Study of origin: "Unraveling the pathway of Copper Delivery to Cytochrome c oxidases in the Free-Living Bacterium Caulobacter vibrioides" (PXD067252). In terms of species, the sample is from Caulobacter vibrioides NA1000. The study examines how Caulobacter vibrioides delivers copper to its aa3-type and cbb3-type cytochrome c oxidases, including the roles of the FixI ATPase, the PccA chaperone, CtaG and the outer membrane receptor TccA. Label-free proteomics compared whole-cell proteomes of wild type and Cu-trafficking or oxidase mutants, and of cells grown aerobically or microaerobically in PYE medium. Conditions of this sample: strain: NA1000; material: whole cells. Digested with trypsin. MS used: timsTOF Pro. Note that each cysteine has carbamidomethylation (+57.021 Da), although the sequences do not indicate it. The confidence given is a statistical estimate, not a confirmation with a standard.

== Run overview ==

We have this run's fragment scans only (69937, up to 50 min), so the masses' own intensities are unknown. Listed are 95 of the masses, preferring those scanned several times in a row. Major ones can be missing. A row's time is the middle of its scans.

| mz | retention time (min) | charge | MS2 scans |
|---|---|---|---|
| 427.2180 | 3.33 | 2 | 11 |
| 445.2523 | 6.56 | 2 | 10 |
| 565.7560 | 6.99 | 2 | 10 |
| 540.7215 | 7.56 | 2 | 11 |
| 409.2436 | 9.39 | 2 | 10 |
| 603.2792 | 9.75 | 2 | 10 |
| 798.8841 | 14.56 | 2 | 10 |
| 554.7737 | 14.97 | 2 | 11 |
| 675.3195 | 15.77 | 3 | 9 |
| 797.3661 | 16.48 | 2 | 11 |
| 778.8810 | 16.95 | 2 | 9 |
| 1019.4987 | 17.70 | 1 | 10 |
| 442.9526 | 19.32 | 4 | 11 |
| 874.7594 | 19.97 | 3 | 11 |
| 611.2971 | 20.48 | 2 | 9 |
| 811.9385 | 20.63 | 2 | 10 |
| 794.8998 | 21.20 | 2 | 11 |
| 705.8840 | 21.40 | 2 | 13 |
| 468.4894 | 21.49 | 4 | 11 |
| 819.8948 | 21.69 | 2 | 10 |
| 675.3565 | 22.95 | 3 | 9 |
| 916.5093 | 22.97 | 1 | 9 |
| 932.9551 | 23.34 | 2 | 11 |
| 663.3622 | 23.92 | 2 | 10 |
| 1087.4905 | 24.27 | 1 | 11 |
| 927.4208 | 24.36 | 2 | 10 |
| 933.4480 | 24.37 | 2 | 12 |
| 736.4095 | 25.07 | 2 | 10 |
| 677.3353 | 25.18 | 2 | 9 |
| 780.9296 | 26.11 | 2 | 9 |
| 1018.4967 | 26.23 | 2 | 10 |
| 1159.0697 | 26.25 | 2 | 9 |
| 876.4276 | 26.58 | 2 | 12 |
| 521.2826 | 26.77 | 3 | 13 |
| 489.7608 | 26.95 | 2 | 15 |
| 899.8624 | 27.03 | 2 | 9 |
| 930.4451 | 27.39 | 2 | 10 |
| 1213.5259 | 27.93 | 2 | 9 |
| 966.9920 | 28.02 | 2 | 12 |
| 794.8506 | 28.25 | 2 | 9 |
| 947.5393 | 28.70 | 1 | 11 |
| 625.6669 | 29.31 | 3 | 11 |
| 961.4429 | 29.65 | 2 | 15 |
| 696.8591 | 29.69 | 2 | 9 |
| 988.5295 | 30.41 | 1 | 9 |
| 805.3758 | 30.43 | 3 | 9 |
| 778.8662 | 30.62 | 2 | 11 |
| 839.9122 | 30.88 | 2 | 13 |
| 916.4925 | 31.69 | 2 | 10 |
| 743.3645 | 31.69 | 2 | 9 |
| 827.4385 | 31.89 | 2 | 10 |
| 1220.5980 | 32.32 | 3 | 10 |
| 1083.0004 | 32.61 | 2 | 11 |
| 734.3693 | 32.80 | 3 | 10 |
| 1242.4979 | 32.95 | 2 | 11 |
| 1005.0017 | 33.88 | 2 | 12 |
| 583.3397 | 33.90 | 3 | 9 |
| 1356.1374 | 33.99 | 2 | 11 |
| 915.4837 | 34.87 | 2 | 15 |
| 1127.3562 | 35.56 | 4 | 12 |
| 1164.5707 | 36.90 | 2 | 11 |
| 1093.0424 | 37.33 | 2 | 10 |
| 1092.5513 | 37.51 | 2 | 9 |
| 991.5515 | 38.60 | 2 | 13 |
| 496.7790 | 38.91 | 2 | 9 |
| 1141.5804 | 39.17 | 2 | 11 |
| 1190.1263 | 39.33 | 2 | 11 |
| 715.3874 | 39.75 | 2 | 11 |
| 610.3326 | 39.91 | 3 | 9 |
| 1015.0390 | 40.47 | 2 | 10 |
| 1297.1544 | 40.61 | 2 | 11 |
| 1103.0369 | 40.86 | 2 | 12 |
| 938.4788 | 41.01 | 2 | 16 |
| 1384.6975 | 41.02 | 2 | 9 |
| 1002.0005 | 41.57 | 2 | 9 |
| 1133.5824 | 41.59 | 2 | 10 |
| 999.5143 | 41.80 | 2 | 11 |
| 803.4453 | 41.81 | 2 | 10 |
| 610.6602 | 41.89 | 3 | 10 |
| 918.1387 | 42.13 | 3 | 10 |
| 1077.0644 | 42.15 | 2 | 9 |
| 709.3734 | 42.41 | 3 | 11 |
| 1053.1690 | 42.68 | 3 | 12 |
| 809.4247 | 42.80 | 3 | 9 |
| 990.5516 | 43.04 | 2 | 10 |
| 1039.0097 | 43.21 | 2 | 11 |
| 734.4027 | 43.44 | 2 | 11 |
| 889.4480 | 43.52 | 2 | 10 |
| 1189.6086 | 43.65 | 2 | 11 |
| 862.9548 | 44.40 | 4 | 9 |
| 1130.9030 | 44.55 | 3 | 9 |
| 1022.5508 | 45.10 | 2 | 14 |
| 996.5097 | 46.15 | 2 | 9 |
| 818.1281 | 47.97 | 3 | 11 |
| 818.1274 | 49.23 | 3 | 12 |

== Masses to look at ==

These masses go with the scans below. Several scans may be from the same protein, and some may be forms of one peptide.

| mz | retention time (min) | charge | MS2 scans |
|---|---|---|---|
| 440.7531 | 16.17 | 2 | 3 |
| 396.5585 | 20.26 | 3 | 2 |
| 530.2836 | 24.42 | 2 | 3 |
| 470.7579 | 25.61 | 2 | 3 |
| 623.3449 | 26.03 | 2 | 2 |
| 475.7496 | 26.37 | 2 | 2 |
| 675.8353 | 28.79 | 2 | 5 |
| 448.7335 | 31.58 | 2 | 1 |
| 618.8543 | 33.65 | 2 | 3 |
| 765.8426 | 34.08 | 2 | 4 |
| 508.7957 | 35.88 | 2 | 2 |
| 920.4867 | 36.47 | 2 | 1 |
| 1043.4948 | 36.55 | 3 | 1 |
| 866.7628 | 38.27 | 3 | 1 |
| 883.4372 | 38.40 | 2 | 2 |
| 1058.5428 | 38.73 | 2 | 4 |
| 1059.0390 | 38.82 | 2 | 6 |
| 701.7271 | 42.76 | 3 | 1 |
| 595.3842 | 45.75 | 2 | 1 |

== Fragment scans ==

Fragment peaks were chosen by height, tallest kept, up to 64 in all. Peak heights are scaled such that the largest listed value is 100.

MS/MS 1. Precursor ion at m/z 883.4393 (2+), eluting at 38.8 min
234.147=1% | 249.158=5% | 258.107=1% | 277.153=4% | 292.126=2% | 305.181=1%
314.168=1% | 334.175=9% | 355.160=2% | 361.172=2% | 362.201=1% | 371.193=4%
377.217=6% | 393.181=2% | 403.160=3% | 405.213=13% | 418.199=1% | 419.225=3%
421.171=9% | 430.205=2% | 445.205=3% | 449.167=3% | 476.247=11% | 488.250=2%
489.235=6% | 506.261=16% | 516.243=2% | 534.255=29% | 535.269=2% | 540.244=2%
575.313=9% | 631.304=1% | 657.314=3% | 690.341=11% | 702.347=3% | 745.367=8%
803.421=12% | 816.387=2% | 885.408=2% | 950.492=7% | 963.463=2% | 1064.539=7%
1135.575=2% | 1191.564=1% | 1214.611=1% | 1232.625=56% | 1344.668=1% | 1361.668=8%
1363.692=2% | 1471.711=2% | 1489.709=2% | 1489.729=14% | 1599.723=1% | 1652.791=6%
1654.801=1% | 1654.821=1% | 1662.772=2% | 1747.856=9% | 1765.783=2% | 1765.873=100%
Top hit: LYGAEPANFLDVGGGASK
ID confidence: 99%
Explained peaks: 1765.873 -> precursor; 1232.625 -> y13; 534.255 -> b5; 506.261 -> a5; 1489.729 -> y16; 405.213 -> b4; 803.421 -> y9; 476.247 -> y6; 690.341 -> y8; 334.175 -> b3; 421.171 -> internal YGAE; 575.313 -> y7; 745.367 -> y16^2+; 1361.668 -> y14; 1064.539 -> y11; 950.492 -> y10; 377.217 -> a4; 1652.791 -> y17; 249.158 -> a2; 277.153 -> b2; 419.225 -> y5; 702.347 -> b7; 1135.575 -> y12; 1471.711 -> y16-H2O; 816.387 -> b8; 292.126 -> internal YGA; 430.205 -> internal PANF; 355.160 -> internal GAEP; 516.243 -> b5-H2O; 963.463 -> b9; 362.201 -> y4; 631.304 -> b6; 258.107 -> internal GAE; 234.147 -> y2; 1214.611 -> y13-H2O; 305.181 -> y3; 1191.564 -> b11

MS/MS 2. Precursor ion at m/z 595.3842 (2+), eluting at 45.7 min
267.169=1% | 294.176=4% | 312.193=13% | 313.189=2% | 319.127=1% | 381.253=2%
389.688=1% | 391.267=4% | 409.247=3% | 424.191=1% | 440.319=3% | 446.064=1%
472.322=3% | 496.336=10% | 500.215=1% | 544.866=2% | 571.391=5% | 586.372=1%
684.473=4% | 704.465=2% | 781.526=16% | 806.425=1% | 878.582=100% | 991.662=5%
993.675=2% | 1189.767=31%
Top hit: TPLPPIVAILR
ID confidence: 99%
Explained peaks: 878.582 -> y8; 1189.767 -> precursor; 781.526 -> y7; 312.193 -> b3; 496.336 -> y9^2+; 571.391 -> y5; 991.662 -> y9; 391.267 -> y7^2+; 294.176 -> b3-H2O; 684.473 -> y6; 472.322 -> y4; 409.247 -> b4; 544.866 -> y10^2+

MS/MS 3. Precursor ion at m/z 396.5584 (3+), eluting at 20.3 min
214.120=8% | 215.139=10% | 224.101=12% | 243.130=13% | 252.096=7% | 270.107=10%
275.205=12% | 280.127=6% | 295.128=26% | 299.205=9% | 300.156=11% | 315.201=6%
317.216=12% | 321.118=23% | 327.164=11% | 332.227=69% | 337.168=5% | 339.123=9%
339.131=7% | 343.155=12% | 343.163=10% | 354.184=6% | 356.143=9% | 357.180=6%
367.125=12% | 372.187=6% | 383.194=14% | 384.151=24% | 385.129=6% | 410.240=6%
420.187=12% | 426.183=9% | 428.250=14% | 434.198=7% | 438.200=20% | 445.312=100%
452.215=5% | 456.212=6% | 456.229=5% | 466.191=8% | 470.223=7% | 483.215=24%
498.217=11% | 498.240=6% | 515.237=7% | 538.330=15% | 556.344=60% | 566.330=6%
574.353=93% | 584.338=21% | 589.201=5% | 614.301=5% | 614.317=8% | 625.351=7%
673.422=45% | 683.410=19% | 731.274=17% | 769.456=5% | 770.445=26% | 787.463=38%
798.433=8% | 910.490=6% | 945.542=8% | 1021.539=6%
Top hit: LEGTNVELGKK
ID confidence: 99%
Explained peaks: 445.312 -> y4; 574.353 -> y5; 332.227 -> y3; 556.344 -> y5-H2O; 673.422 -> y6; 787.463 -> y7; 770.445 -> y7-NH3; 383.194 -> b4-H2O; 428.250 -> internal ELGK; 243.130 -> b2; 275.205 -> y2; 300.156 -> b3; 498.217 -> b5-NH3; 215.139 -> a2; 299.205 -> internal LGK; 614.317 -> b6; 945.542 -> y9; 515.237 -> b5; 315.201 -> y3-NH3; 372.187 -> internal GTNV; 769.456 -> y7-H2O

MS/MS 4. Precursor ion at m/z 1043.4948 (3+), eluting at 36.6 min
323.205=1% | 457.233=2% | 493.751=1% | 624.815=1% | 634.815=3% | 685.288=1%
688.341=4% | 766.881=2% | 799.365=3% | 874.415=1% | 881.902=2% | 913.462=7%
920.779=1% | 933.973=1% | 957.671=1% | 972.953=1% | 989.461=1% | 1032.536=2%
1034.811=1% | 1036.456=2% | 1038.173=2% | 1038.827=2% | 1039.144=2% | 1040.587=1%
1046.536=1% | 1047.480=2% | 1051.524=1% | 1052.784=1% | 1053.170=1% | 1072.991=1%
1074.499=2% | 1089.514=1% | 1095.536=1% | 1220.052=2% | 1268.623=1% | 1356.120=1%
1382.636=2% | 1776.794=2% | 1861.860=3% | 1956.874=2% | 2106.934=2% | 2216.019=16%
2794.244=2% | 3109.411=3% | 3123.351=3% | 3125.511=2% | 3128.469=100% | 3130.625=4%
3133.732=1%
Top hit: SPGEPPKPGPASASDGVSQDPWAPQGPDPFR
ID confidence: 60%
Explained peaks: 3128.469 -> precursor; 2216.019 -> b23; 913.462 -> y8; 688.341 -> y6; 1861.860 -> b20; 799.365 -> y14^2+; 1382.636 -> y12; 457.233 -> y8^2+; 1072.991 -> b22^2+

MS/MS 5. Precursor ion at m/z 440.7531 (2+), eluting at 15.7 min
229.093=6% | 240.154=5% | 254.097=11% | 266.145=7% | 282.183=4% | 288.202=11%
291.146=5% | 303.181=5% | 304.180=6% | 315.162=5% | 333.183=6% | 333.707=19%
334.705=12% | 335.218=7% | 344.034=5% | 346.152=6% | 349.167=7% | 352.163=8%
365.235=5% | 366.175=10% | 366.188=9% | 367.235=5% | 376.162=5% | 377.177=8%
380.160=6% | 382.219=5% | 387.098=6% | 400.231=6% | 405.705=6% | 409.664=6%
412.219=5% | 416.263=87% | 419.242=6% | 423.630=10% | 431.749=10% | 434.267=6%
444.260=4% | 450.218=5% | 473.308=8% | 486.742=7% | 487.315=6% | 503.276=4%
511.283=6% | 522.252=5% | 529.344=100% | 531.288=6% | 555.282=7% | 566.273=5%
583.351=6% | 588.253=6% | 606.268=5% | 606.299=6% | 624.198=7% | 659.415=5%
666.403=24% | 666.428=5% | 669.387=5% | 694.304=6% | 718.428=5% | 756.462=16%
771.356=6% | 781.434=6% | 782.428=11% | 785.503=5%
Top hit: VDHIIQR
ID confidence: 98%
Explained peaks: 529.344 -> y4; 416.263 -> y3; 666.403 -> y5; 333.707 -> y5^2+; 431.749 -> precursor-H2O^2+; 352.163 -> b3; 781.434 -> y6; 303.181 -> y2; 382.219 -> y6-H2O^2+

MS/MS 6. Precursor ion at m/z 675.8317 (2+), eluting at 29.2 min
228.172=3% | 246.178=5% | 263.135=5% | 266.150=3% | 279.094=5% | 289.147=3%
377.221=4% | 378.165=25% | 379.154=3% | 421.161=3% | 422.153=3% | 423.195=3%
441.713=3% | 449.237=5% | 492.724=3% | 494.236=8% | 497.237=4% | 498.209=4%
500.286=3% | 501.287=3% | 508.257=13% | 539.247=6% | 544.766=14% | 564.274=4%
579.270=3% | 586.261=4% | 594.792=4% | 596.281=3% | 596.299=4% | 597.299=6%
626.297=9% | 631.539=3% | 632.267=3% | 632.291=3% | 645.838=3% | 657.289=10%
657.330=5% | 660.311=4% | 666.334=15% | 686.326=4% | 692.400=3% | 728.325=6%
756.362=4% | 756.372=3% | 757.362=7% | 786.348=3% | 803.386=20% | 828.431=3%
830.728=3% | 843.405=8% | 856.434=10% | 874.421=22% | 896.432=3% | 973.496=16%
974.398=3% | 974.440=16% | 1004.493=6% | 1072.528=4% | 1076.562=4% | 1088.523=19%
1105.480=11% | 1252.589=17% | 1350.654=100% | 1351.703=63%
Top hit: VYDVAHASMMVK
ID confidence: 99%
Explained peaks: 1350.654 -> precursor; 378.165 -> b3; 874.421 -> y8; 803.386 -> y7; 1088.523 -> y10; 973.496 -> y9; 974.440 -> b9; 666.334 -> y6; 544.766 -> y10^2+; 508.257 -> y4; 1105.480 -> b10; 856.434 -> y8-H2O; 626.297 -> y11^2+; 843.405 -> b8; 263.135 -> b2; 246.178 -> y2; 377.221 -> y3; 786.348 -> y7-NH3; 228.172 -> y2-H2O; 756.372 -> b7; 421.161 -> internal ASMM

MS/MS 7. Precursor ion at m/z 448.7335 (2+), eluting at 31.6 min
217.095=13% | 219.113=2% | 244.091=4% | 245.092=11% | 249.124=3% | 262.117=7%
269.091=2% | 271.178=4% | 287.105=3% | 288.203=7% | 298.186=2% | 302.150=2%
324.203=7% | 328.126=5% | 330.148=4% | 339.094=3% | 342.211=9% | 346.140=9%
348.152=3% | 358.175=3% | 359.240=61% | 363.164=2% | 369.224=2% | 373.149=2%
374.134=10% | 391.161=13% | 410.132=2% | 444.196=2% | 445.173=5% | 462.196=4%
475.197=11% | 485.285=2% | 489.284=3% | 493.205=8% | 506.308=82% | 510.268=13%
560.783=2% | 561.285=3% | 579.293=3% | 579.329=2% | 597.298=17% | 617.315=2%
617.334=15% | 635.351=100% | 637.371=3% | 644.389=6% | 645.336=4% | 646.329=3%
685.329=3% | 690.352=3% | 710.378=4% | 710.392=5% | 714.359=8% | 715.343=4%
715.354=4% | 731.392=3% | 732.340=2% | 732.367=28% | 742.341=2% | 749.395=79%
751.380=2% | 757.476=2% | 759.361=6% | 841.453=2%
Top hit: FNEFAIR
ID confidence: 99%
Explained peaks: 635.351 -> y5; 506.308 -> y4; 749.395 -> y6; 359.240 -> y3; 732.367 -> y6-NH3; 617.334 -> y5-H2O; 391.161 -> b3; 245.092 -> b2-NH3; 374.134 -> b3-NH3; 342.211 -> y3-NH3; 262.117 -> b2; 288.203 -> y2; 271.178 -> y2-NH3; 462.196 -> internal NEFA; 244.091 -> internal NE; 489.284 -> y4-NH3; 363.164 -> a3; 373.149 -> b3-H2O; 219.113 -> internal FA

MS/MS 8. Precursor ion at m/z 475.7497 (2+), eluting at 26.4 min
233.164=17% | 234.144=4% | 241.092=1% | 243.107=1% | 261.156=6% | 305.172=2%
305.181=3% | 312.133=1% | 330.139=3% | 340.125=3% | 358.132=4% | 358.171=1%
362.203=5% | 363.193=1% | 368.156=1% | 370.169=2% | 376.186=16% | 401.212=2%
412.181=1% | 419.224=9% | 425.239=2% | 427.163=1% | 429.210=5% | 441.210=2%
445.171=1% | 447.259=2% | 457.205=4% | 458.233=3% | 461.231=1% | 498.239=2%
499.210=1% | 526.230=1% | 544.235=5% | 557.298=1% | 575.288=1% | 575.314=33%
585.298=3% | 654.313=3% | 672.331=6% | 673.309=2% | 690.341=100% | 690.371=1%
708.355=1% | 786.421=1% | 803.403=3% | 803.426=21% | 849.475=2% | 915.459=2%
Against scan 1, the neutral mass is about 815.38 Da lighter. Recurring here: scan 1's y2, y3, y4, y5, y7, y8 and y9. Moved by the same mass: that scan's b11 to 376.186 (b3 here).
Top hit: FLDVGGGASK
ID confidence: 99%
Explained peaks: 690.341 -> y8; 575.314 -> y7; 803.426 -> y9; 233.164 -> a2; 376.186 -> b3; 419.224 -> y5; 672.331 -> y8-H2O; 261.156 -> b2; 362.203 -> y4; 234.144 -> y2; 458.233 -> y6-H2O; 305.181 -> y3; 673.309 -> y8-NH3; 401.212 -> y5-H2O; 557.298 -> y7-H2O; 243.107 -> internal GGGA

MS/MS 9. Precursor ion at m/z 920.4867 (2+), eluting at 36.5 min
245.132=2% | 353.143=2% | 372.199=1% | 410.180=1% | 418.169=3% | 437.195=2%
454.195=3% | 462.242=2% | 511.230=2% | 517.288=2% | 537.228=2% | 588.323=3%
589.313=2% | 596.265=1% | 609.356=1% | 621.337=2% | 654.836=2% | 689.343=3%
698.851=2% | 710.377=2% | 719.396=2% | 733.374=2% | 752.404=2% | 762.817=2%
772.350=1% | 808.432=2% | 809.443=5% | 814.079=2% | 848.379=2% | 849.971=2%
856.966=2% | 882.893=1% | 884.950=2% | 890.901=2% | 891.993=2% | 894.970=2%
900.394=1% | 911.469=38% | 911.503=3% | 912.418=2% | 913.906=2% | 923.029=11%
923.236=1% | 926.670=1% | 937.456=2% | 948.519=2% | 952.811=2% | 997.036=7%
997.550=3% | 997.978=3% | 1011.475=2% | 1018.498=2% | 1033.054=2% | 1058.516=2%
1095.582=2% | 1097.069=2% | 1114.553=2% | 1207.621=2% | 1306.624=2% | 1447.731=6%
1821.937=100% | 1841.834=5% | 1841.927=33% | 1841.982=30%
Top hit: QPGSTFKPFVYAAAVEK
ID confidence: 90%
Explained peaks: 911.469 -> precursor-H2O^2+; 1447.731 -> b14-H2O; 454.195 -> b5-NH3; 997.550 -> y9; 689.343 -> b13-NH3^2+; 588.323 -> y6; 733.374 -> b14^2+; 353.143 -> b4-NH3; 1306.624 -> b12-NH3; 517.288 -> y5

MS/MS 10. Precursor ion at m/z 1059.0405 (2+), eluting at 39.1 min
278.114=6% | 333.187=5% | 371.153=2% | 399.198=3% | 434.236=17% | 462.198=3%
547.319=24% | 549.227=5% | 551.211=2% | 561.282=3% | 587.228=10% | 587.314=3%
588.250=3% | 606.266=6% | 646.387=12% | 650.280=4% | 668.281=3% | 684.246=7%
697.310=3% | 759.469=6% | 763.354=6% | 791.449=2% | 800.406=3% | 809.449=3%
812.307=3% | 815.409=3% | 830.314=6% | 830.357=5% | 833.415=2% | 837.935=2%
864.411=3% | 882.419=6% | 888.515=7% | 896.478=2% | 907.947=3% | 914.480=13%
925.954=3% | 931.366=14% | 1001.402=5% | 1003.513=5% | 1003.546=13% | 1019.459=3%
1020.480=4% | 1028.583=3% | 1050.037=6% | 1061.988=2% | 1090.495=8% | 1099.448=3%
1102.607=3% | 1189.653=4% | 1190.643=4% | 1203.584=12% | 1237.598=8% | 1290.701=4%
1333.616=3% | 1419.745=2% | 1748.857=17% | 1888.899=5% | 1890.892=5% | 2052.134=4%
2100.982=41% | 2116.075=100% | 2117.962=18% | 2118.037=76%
Top hit: IISESGLN[+0.9840]VIAANDLSDGAEK
ID confidence: 70%
Explained peaks: 914.480 -> b9; 1203.584 -> y12; 1090.495 -> y11; 1050.037 -> precursor-H2O^2+; 606.266 -> y6; 1890.892 -> y19; 815.409 -> b8; 1019.459 -> y10; 896.478 -> b9-H2O

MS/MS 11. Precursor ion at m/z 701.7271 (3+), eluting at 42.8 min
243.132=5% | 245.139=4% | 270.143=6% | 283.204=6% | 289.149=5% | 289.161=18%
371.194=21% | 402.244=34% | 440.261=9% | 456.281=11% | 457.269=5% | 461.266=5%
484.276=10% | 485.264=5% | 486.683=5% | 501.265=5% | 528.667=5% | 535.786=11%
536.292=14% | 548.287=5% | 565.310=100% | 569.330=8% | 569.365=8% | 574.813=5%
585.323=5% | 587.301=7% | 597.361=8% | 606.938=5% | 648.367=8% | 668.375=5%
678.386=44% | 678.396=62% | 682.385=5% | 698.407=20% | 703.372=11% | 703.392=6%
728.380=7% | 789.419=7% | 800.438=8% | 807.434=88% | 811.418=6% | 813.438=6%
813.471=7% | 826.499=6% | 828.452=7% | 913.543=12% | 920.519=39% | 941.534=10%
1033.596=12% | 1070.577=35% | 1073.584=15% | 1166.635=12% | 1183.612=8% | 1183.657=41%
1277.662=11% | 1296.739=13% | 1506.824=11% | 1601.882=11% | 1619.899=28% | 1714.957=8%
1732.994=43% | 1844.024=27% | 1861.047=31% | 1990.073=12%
Top hit: LEQILTKDEILELYLNR
ID confidence: 99%
Explained peaks: 565.310 -> y4; 807.434 -> y6; 678.396 -> y5; 1732.994 -> y14; 1183.657 -> b10; 920.519 -> y7; 1070.577 -> b9; 402.244 -> y3; 1861.047 -> y15; 1619.899 -> y13; 1844.024 -> y15-NH3; 371.194 -> b3; 698.407 -> b6; 289.161 -> y2; 536.292 -> b9^2+ 13C; 1296.739 -> b11; 1033.596 -> y8; 1166.635 -> b10-NH3; 1990.073 -> y16; 1601.882 -> y13-H2O; 456.281 -> a4; 1506.824 -> y12; 535.786 -> b9^2+; 1277.662 -> y10; 941.534 -> b8; 484.276 -> b4; 597.361 -> b5; 1714.957 -> y14-H2O; 569.365 -> a5; 789.419 -> y6-H2O; 703.392 -> y11^2+; 826.499 -> b7; 243.132 -> b2; 485.264 -> internal EILE; 548.287 -> y4-NH3

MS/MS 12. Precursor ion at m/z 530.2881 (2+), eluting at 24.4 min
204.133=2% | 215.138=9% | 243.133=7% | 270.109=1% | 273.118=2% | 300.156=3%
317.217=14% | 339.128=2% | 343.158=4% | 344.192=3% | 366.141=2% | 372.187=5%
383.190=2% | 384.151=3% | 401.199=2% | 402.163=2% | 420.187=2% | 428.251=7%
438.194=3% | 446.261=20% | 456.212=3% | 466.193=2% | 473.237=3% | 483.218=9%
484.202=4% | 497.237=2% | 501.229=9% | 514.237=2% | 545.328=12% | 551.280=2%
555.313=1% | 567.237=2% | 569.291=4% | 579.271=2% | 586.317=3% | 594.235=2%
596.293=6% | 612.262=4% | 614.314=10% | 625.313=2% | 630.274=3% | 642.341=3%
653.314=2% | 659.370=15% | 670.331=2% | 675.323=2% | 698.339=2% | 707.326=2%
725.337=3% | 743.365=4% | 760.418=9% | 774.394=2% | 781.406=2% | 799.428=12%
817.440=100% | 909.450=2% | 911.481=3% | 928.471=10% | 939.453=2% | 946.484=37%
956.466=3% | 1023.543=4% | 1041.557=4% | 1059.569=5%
Compared with scan 3, this peptide measures about 128.09 Da lighter. Recurring here: that scan's b2, b3 and b6. Shifted by that mass: that scan's y3 to 204.133 (y2 here), y4 to 317.217 (y3 here), y5 to 446.261 (y4 here), y6 to 545.328 (y5 here), y7 to 659.370 (y6 here).
Top hit: LEGTNVELGK
ID confidence: 99%
Explained peaks: 817.440 -> y8; 946.484 -> y9; 446.261 -> y4; 659.370 -> y6; 317.217 -> y3; 799.428 -> y8-H2O; 545.328 -> y5; 928.471 -> y9-H2O; 614.314 -> b6; 215.138 -> a2; 760.418 -> y7; 428.251 -> y4-H2O; 243.133 -> b2; 372.187 -> internal GTNV; 1059.569 -> precursor; 743.365 -> b7; 343.158 -> internal NVE; 586.317 -> a6; 725.337 -> b7-H2O; 642.341 -> y6-NH3; 300.156 -> b3; 273.118 -> internal GTN; 401.199 -> b4; 402.163 -> internal EGTN; 383.190 -> b4-H2O; 204.133 -> y2; 497.237 -> b5-H2O

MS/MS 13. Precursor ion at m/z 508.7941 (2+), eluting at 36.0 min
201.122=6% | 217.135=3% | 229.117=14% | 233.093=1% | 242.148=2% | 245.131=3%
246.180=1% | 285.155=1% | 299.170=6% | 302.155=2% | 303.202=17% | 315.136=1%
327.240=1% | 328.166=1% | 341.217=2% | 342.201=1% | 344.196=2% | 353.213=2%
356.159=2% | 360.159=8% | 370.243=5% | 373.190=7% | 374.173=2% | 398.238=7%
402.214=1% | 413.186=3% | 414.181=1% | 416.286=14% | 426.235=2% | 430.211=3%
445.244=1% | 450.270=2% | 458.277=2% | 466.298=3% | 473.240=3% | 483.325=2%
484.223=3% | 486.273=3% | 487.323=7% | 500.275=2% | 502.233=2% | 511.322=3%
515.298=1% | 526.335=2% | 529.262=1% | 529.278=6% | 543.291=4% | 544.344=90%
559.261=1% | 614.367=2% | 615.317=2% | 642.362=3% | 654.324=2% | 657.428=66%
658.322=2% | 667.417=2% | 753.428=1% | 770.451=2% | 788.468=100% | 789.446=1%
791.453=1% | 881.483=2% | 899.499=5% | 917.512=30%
Top hit: VEMLGAIGVK
ID confidence: 99%
Explained peaks: 788.468 -> y8; 544.344 -> y6; 657.428 -> y7; 917.512 -> y9; 303.202 -> y3; 229.117 -> b2; 416.286 -> y4; 360.159 -> b3; 487.323 -> y5; 373.190 -> internal MLGA; 299.170 -> internal GAIG; 201.122 -> a2; 899.499 -> y9-H2O; 217.135 -> internal ML-CO; 245.131 -> internal ML; 473.240 -> b4; 302.155 -> internal MLG; 341.217 -> internal AIGV; 500.275 -> precursor-NH3^2+; 242.148 -> internal LGA; 374.173 -> internal EML; 445.244 -> a4; 246.180 -> y2

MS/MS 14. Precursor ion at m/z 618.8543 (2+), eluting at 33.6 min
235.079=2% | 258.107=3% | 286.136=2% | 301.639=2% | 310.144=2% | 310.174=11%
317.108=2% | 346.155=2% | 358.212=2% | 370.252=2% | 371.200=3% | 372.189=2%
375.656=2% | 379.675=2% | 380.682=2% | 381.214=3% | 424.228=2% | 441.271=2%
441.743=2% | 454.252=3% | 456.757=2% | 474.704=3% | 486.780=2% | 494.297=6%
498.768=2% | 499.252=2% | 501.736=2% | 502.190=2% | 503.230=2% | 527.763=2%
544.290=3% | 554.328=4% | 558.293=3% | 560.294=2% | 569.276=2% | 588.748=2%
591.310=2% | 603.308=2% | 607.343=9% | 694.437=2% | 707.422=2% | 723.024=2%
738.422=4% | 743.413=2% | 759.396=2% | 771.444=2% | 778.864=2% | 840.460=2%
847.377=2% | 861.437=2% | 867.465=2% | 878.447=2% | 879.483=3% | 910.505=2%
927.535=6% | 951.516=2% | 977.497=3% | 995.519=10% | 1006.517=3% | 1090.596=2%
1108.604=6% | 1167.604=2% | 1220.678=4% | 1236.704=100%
Top hit: KLQEMLLAYK
ID confidence: 99%
Explained peaks: 1236.704 -> precursor; 310.174 -> y2; 995.519 -> y8; 1108.604 -> y9; 927.535 -> b8; 494.297 -> y4; 738.422 -> y6; 381.214 -> y3; 1090.596 -> b9; 743.413 -> b6; 867.465 -> y7; 910.505 -> b8-NH3

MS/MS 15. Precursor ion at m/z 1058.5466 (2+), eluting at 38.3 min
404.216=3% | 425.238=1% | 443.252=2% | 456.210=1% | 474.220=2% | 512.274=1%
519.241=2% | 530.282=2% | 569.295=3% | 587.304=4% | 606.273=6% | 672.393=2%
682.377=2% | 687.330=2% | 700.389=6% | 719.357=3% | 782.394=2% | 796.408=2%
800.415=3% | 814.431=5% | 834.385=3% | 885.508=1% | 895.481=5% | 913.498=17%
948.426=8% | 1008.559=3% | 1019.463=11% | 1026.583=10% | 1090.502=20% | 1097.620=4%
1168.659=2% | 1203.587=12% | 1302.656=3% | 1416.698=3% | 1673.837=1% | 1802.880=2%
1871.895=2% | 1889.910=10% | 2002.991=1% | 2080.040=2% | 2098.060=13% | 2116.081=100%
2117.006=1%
Top hit: IISESGLNVIAANDLSDGAEK
ID confidence: 99%
Explained peaks: 2116.081 -> precursor; 1090.502 -> y11; 913.498 -> b9; 1203.587 -> y12; 1019.463 -> y10; 1889.910 -> y19; 1026.583 -> b10; 948.426 -> y9; 606.273 -> y6; 700.389 -> b7; 814.431 -> b8; 895.481 -> b9-H2O; 587.304 -> b6; 1097.620 -> b11; 404.216 -> y4; 834.385 -> y8; 719.357 -> y7; 1302.656 -> y13; 1416.698 -> y14; 569.295 -> b6-H2O; 1168.659 -> b12; 519.241 -> y5; 672.393 -> a7; 443.252 -> b4; 530.282 -> b5; 1871.895 -> y19-H2O; 682.377 -> b7-H2O; 1802.880 -> y18; 2002.991 -> y20; 512.274 -> b5-H2O; 1673.837 -> y17; 885.508 -> a9; 425.238 -> b4-H2O

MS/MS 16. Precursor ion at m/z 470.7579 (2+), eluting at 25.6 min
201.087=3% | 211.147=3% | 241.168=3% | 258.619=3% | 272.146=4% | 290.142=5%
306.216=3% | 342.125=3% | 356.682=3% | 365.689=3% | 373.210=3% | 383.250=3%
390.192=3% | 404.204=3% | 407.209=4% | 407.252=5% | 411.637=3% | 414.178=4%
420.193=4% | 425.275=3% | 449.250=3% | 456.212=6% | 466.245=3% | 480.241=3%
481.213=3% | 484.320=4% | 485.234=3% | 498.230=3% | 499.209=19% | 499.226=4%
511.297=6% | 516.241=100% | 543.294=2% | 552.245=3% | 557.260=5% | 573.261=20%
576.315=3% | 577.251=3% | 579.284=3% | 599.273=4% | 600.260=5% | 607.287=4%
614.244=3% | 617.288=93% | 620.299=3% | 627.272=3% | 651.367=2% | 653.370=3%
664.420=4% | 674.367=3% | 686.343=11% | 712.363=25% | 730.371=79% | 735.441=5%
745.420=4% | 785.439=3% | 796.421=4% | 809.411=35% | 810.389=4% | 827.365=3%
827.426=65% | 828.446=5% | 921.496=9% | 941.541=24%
Top hit: LPLTPEDR
ID confidence: 99%
Explained peaks: 516.241 -> y4; 617.288 -> y5; 730.371 -> y6; 827.426 -> y7; 809.411 -> y7-H2O; 712.363 -> y6-H2O; 499.209 -> y4-NH3; 600.260 -> y5-NH3; 290.142 -> y2; 599.273 -> y5-H2O; 810.389 -> y7-NH3; 306.216 -> b3-H2O; 365.689 -> y6^2+; 498.230 -> y4-H2O; 425.275 -> b4; 211.147 -> b2; 356.682 -> y6-H2O^2+; 651.367 -> b6

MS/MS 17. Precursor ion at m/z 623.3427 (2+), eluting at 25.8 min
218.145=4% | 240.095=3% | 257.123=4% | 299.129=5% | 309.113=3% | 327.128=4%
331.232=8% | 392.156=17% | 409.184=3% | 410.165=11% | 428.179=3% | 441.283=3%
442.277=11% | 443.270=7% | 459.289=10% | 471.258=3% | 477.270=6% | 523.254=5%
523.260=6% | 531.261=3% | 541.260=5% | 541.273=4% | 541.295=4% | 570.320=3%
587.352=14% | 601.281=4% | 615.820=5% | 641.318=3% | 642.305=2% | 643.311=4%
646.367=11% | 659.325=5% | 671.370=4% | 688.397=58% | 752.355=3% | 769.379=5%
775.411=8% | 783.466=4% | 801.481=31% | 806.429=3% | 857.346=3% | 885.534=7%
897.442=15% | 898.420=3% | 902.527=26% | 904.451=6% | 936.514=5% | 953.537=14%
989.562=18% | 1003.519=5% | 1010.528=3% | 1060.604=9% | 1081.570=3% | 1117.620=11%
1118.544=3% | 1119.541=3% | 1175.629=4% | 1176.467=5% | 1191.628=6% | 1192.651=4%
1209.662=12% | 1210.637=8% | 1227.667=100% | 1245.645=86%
Top hit: QGASTLTQQLAK
ID confidence: 99%
Explained peaks: 688.397 -> y6; 801.481 -> y7; 902.527 -> y8; 989.562 -> y9; 897.442 -> b9-H2O; 587.352 -> y5; 1117.620 -> y11; 459.289 -> y4; 1060.604 -> y10; 331.232 -> y3; 769.379 -> b8-H2O; 659.325 -> b7; 541.260 -> b6-NH3; 783.466 -> y7-H2O; 671.370 -> y6-NH3; 257.123 -> b3; 327.128 -> b4-NH3; 898.420 -> b9-NH3; 240.095 -> b3-NH3; 641.318 -> b7-H2O; 570.320 -> y5-NH3; 441.283 -> y4-H2O; 471.258 -> internal LTQQ; 1010.528 -> b10-H2O; 1081.570 -> b11-H2O; 428.179 -> b5-NH3; 642.305 -> b7-NH3
Likely co-fragmented peptide: KDVEEGFPAVR (2+), giving 442.277 -> y4; 601.281 -> b5; 646.367 -> y6; 775.411 -> y7; 904.451 -> y8; 1003.519 -> y9; 1118.544 -> y10

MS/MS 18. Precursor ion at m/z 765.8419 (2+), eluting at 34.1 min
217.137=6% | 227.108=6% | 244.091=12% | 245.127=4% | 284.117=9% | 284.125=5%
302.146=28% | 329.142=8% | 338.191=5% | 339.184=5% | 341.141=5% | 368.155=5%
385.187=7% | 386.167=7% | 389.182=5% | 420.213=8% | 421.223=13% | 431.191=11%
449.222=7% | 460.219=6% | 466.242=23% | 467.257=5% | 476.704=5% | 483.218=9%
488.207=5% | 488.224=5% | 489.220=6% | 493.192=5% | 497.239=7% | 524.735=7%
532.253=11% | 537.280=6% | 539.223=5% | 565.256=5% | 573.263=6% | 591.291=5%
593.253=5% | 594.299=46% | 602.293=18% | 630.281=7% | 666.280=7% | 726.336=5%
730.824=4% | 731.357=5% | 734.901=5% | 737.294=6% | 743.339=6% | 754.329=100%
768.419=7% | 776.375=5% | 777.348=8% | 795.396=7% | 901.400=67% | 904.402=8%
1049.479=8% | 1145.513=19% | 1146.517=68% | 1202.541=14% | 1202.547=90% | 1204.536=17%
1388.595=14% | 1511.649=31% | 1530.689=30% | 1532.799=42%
Top hit: AAGEGPFFCGAGAYR
ID confidence: 99%
Explained peaks: 754.329 -> y7; 901.400 -> y8; 594.299 -> y6; 466.242 -> y4; 1145.513 -> y10; 602.293 -> a7; 1388.595 -> y13; 1202.541 -> y11; 244.091 -> internal GEG; 431.191 -> internal EGPF; 483.218 -> b6; 777.348 -> b8; 329.142 -> b4; 524.735 -> y9^2+; 386.167 -> b5; 449.222 -> y4-NH3; 630.281 -> b7; 537.280 -> y5; 737.294 -> y7-NH3; 573.263 -> y10^2+; 368.155 -> b5-H2O; 593.253 -> y11-NH3^2+; 284.125 -> internal EGP

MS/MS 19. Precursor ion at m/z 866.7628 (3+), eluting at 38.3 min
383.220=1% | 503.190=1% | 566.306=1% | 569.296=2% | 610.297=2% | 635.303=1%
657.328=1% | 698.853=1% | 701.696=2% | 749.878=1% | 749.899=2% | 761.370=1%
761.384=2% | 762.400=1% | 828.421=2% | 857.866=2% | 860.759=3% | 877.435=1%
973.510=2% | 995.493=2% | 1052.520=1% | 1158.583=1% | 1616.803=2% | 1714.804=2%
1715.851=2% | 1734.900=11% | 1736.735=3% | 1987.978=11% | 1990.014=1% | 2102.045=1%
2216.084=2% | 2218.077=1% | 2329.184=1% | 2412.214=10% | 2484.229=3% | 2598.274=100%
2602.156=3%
Top hit: DAPVDLPHHAGELDVEREMAGLAR
ID confidence: 90%
Explained peaks: 2598.274 -> precursor; 1987.978 -> y18; 2412.214 -> y22; 860.759 -> precursor-H2O^3+; 2216.084 -> y20; 828.421 -> y23^3+; 1616.803 -> y15; 877.435 -> y16^2+; 566.306 -> y10^2+

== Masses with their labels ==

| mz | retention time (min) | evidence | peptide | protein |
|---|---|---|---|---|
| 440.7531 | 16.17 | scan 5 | VDHIIQR | gcvPA |
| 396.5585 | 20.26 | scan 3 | LEGTNVELGKK | sucC |
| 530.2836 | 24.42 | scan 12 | LEGTNVELGK | sucC |
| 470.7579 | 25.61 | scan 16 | LPLTPEDR | gcvPA |
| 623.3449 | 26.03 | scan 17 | QGASTLTQQLAK | pbpC |
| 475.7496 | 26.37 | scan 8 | FLDVGGGASK | sucC |
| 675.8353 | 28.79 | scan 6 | VYDVAHASMMVK | pbpC |
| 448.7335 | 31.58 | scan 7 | FNEFAIR | gcvPA |
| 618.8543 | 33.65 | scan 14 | KLQEMLLAYK | pbpC |
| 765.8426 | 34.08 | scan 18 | AAGEGPFFCGAGAYR | gcvPA |
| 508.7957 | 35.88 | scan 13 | VEMLGAIGVK | gcvPA |
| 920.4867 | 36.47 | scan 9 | QPGSTFKPFVYAAAVEK | pbpC |
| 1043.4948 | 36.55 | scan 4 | SPGEPPKPGPASASDGVSQDPWAPQGPDPFR (uncertain) | pbpC, if the peptide is right |
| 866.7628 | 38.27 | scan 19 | DAPVDLPHHAGELDVEREMAGLAR | gcvPA |
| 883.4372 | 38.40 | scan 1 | LYGAEPANFLDVGGGASK | sucC |
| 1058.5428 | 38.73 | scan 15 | IISESGLNVIAANDLSDGAEK | sucC |
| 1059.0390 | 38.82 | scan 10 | IISESGLN[+0.9840]VIAANDLSDGAEK (uncertain) | sucC, if the peptide is right |
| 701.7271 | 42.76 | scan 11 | LEQILTKDEILELYLNR | pbpC |
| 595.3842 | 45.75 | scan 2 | TPLPPIVAILR | 2-dehydro-3-deoxy-6-phosphogalactonate aldolase (A0A0H3C6E0) |

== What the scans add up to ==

- Scans 1, 3, 8, 12 and 15: 5 peptides of Succinate--CoA ligase [ADP-forming] subunit beta (sucC, B8GYZ1). These scans cover residues 288-305 and 359-390 of its 399 residues. Scan 10 may belong here too.
- Scans 5, 7, 13, 16, 18 and 19: 6 peptides of Probable glycine dehydrogenase (decarboxylating) subunit 1 (gcvPA, B8H4V4). These scans cover residues 4-21, 37-60, 64-78, 85-91 and 380-386 of its 448 residues.
- Scans 6, 9, 11, 14 and 17: 5 peptides of Multimodular transpeptidase-transglycosylase PbpC (pbpC, A0A0H3CES2). These scans cover residues 201-212, 225-251, 436-452 and 583-594 of its 733 residues. Scan 4 may belong here too.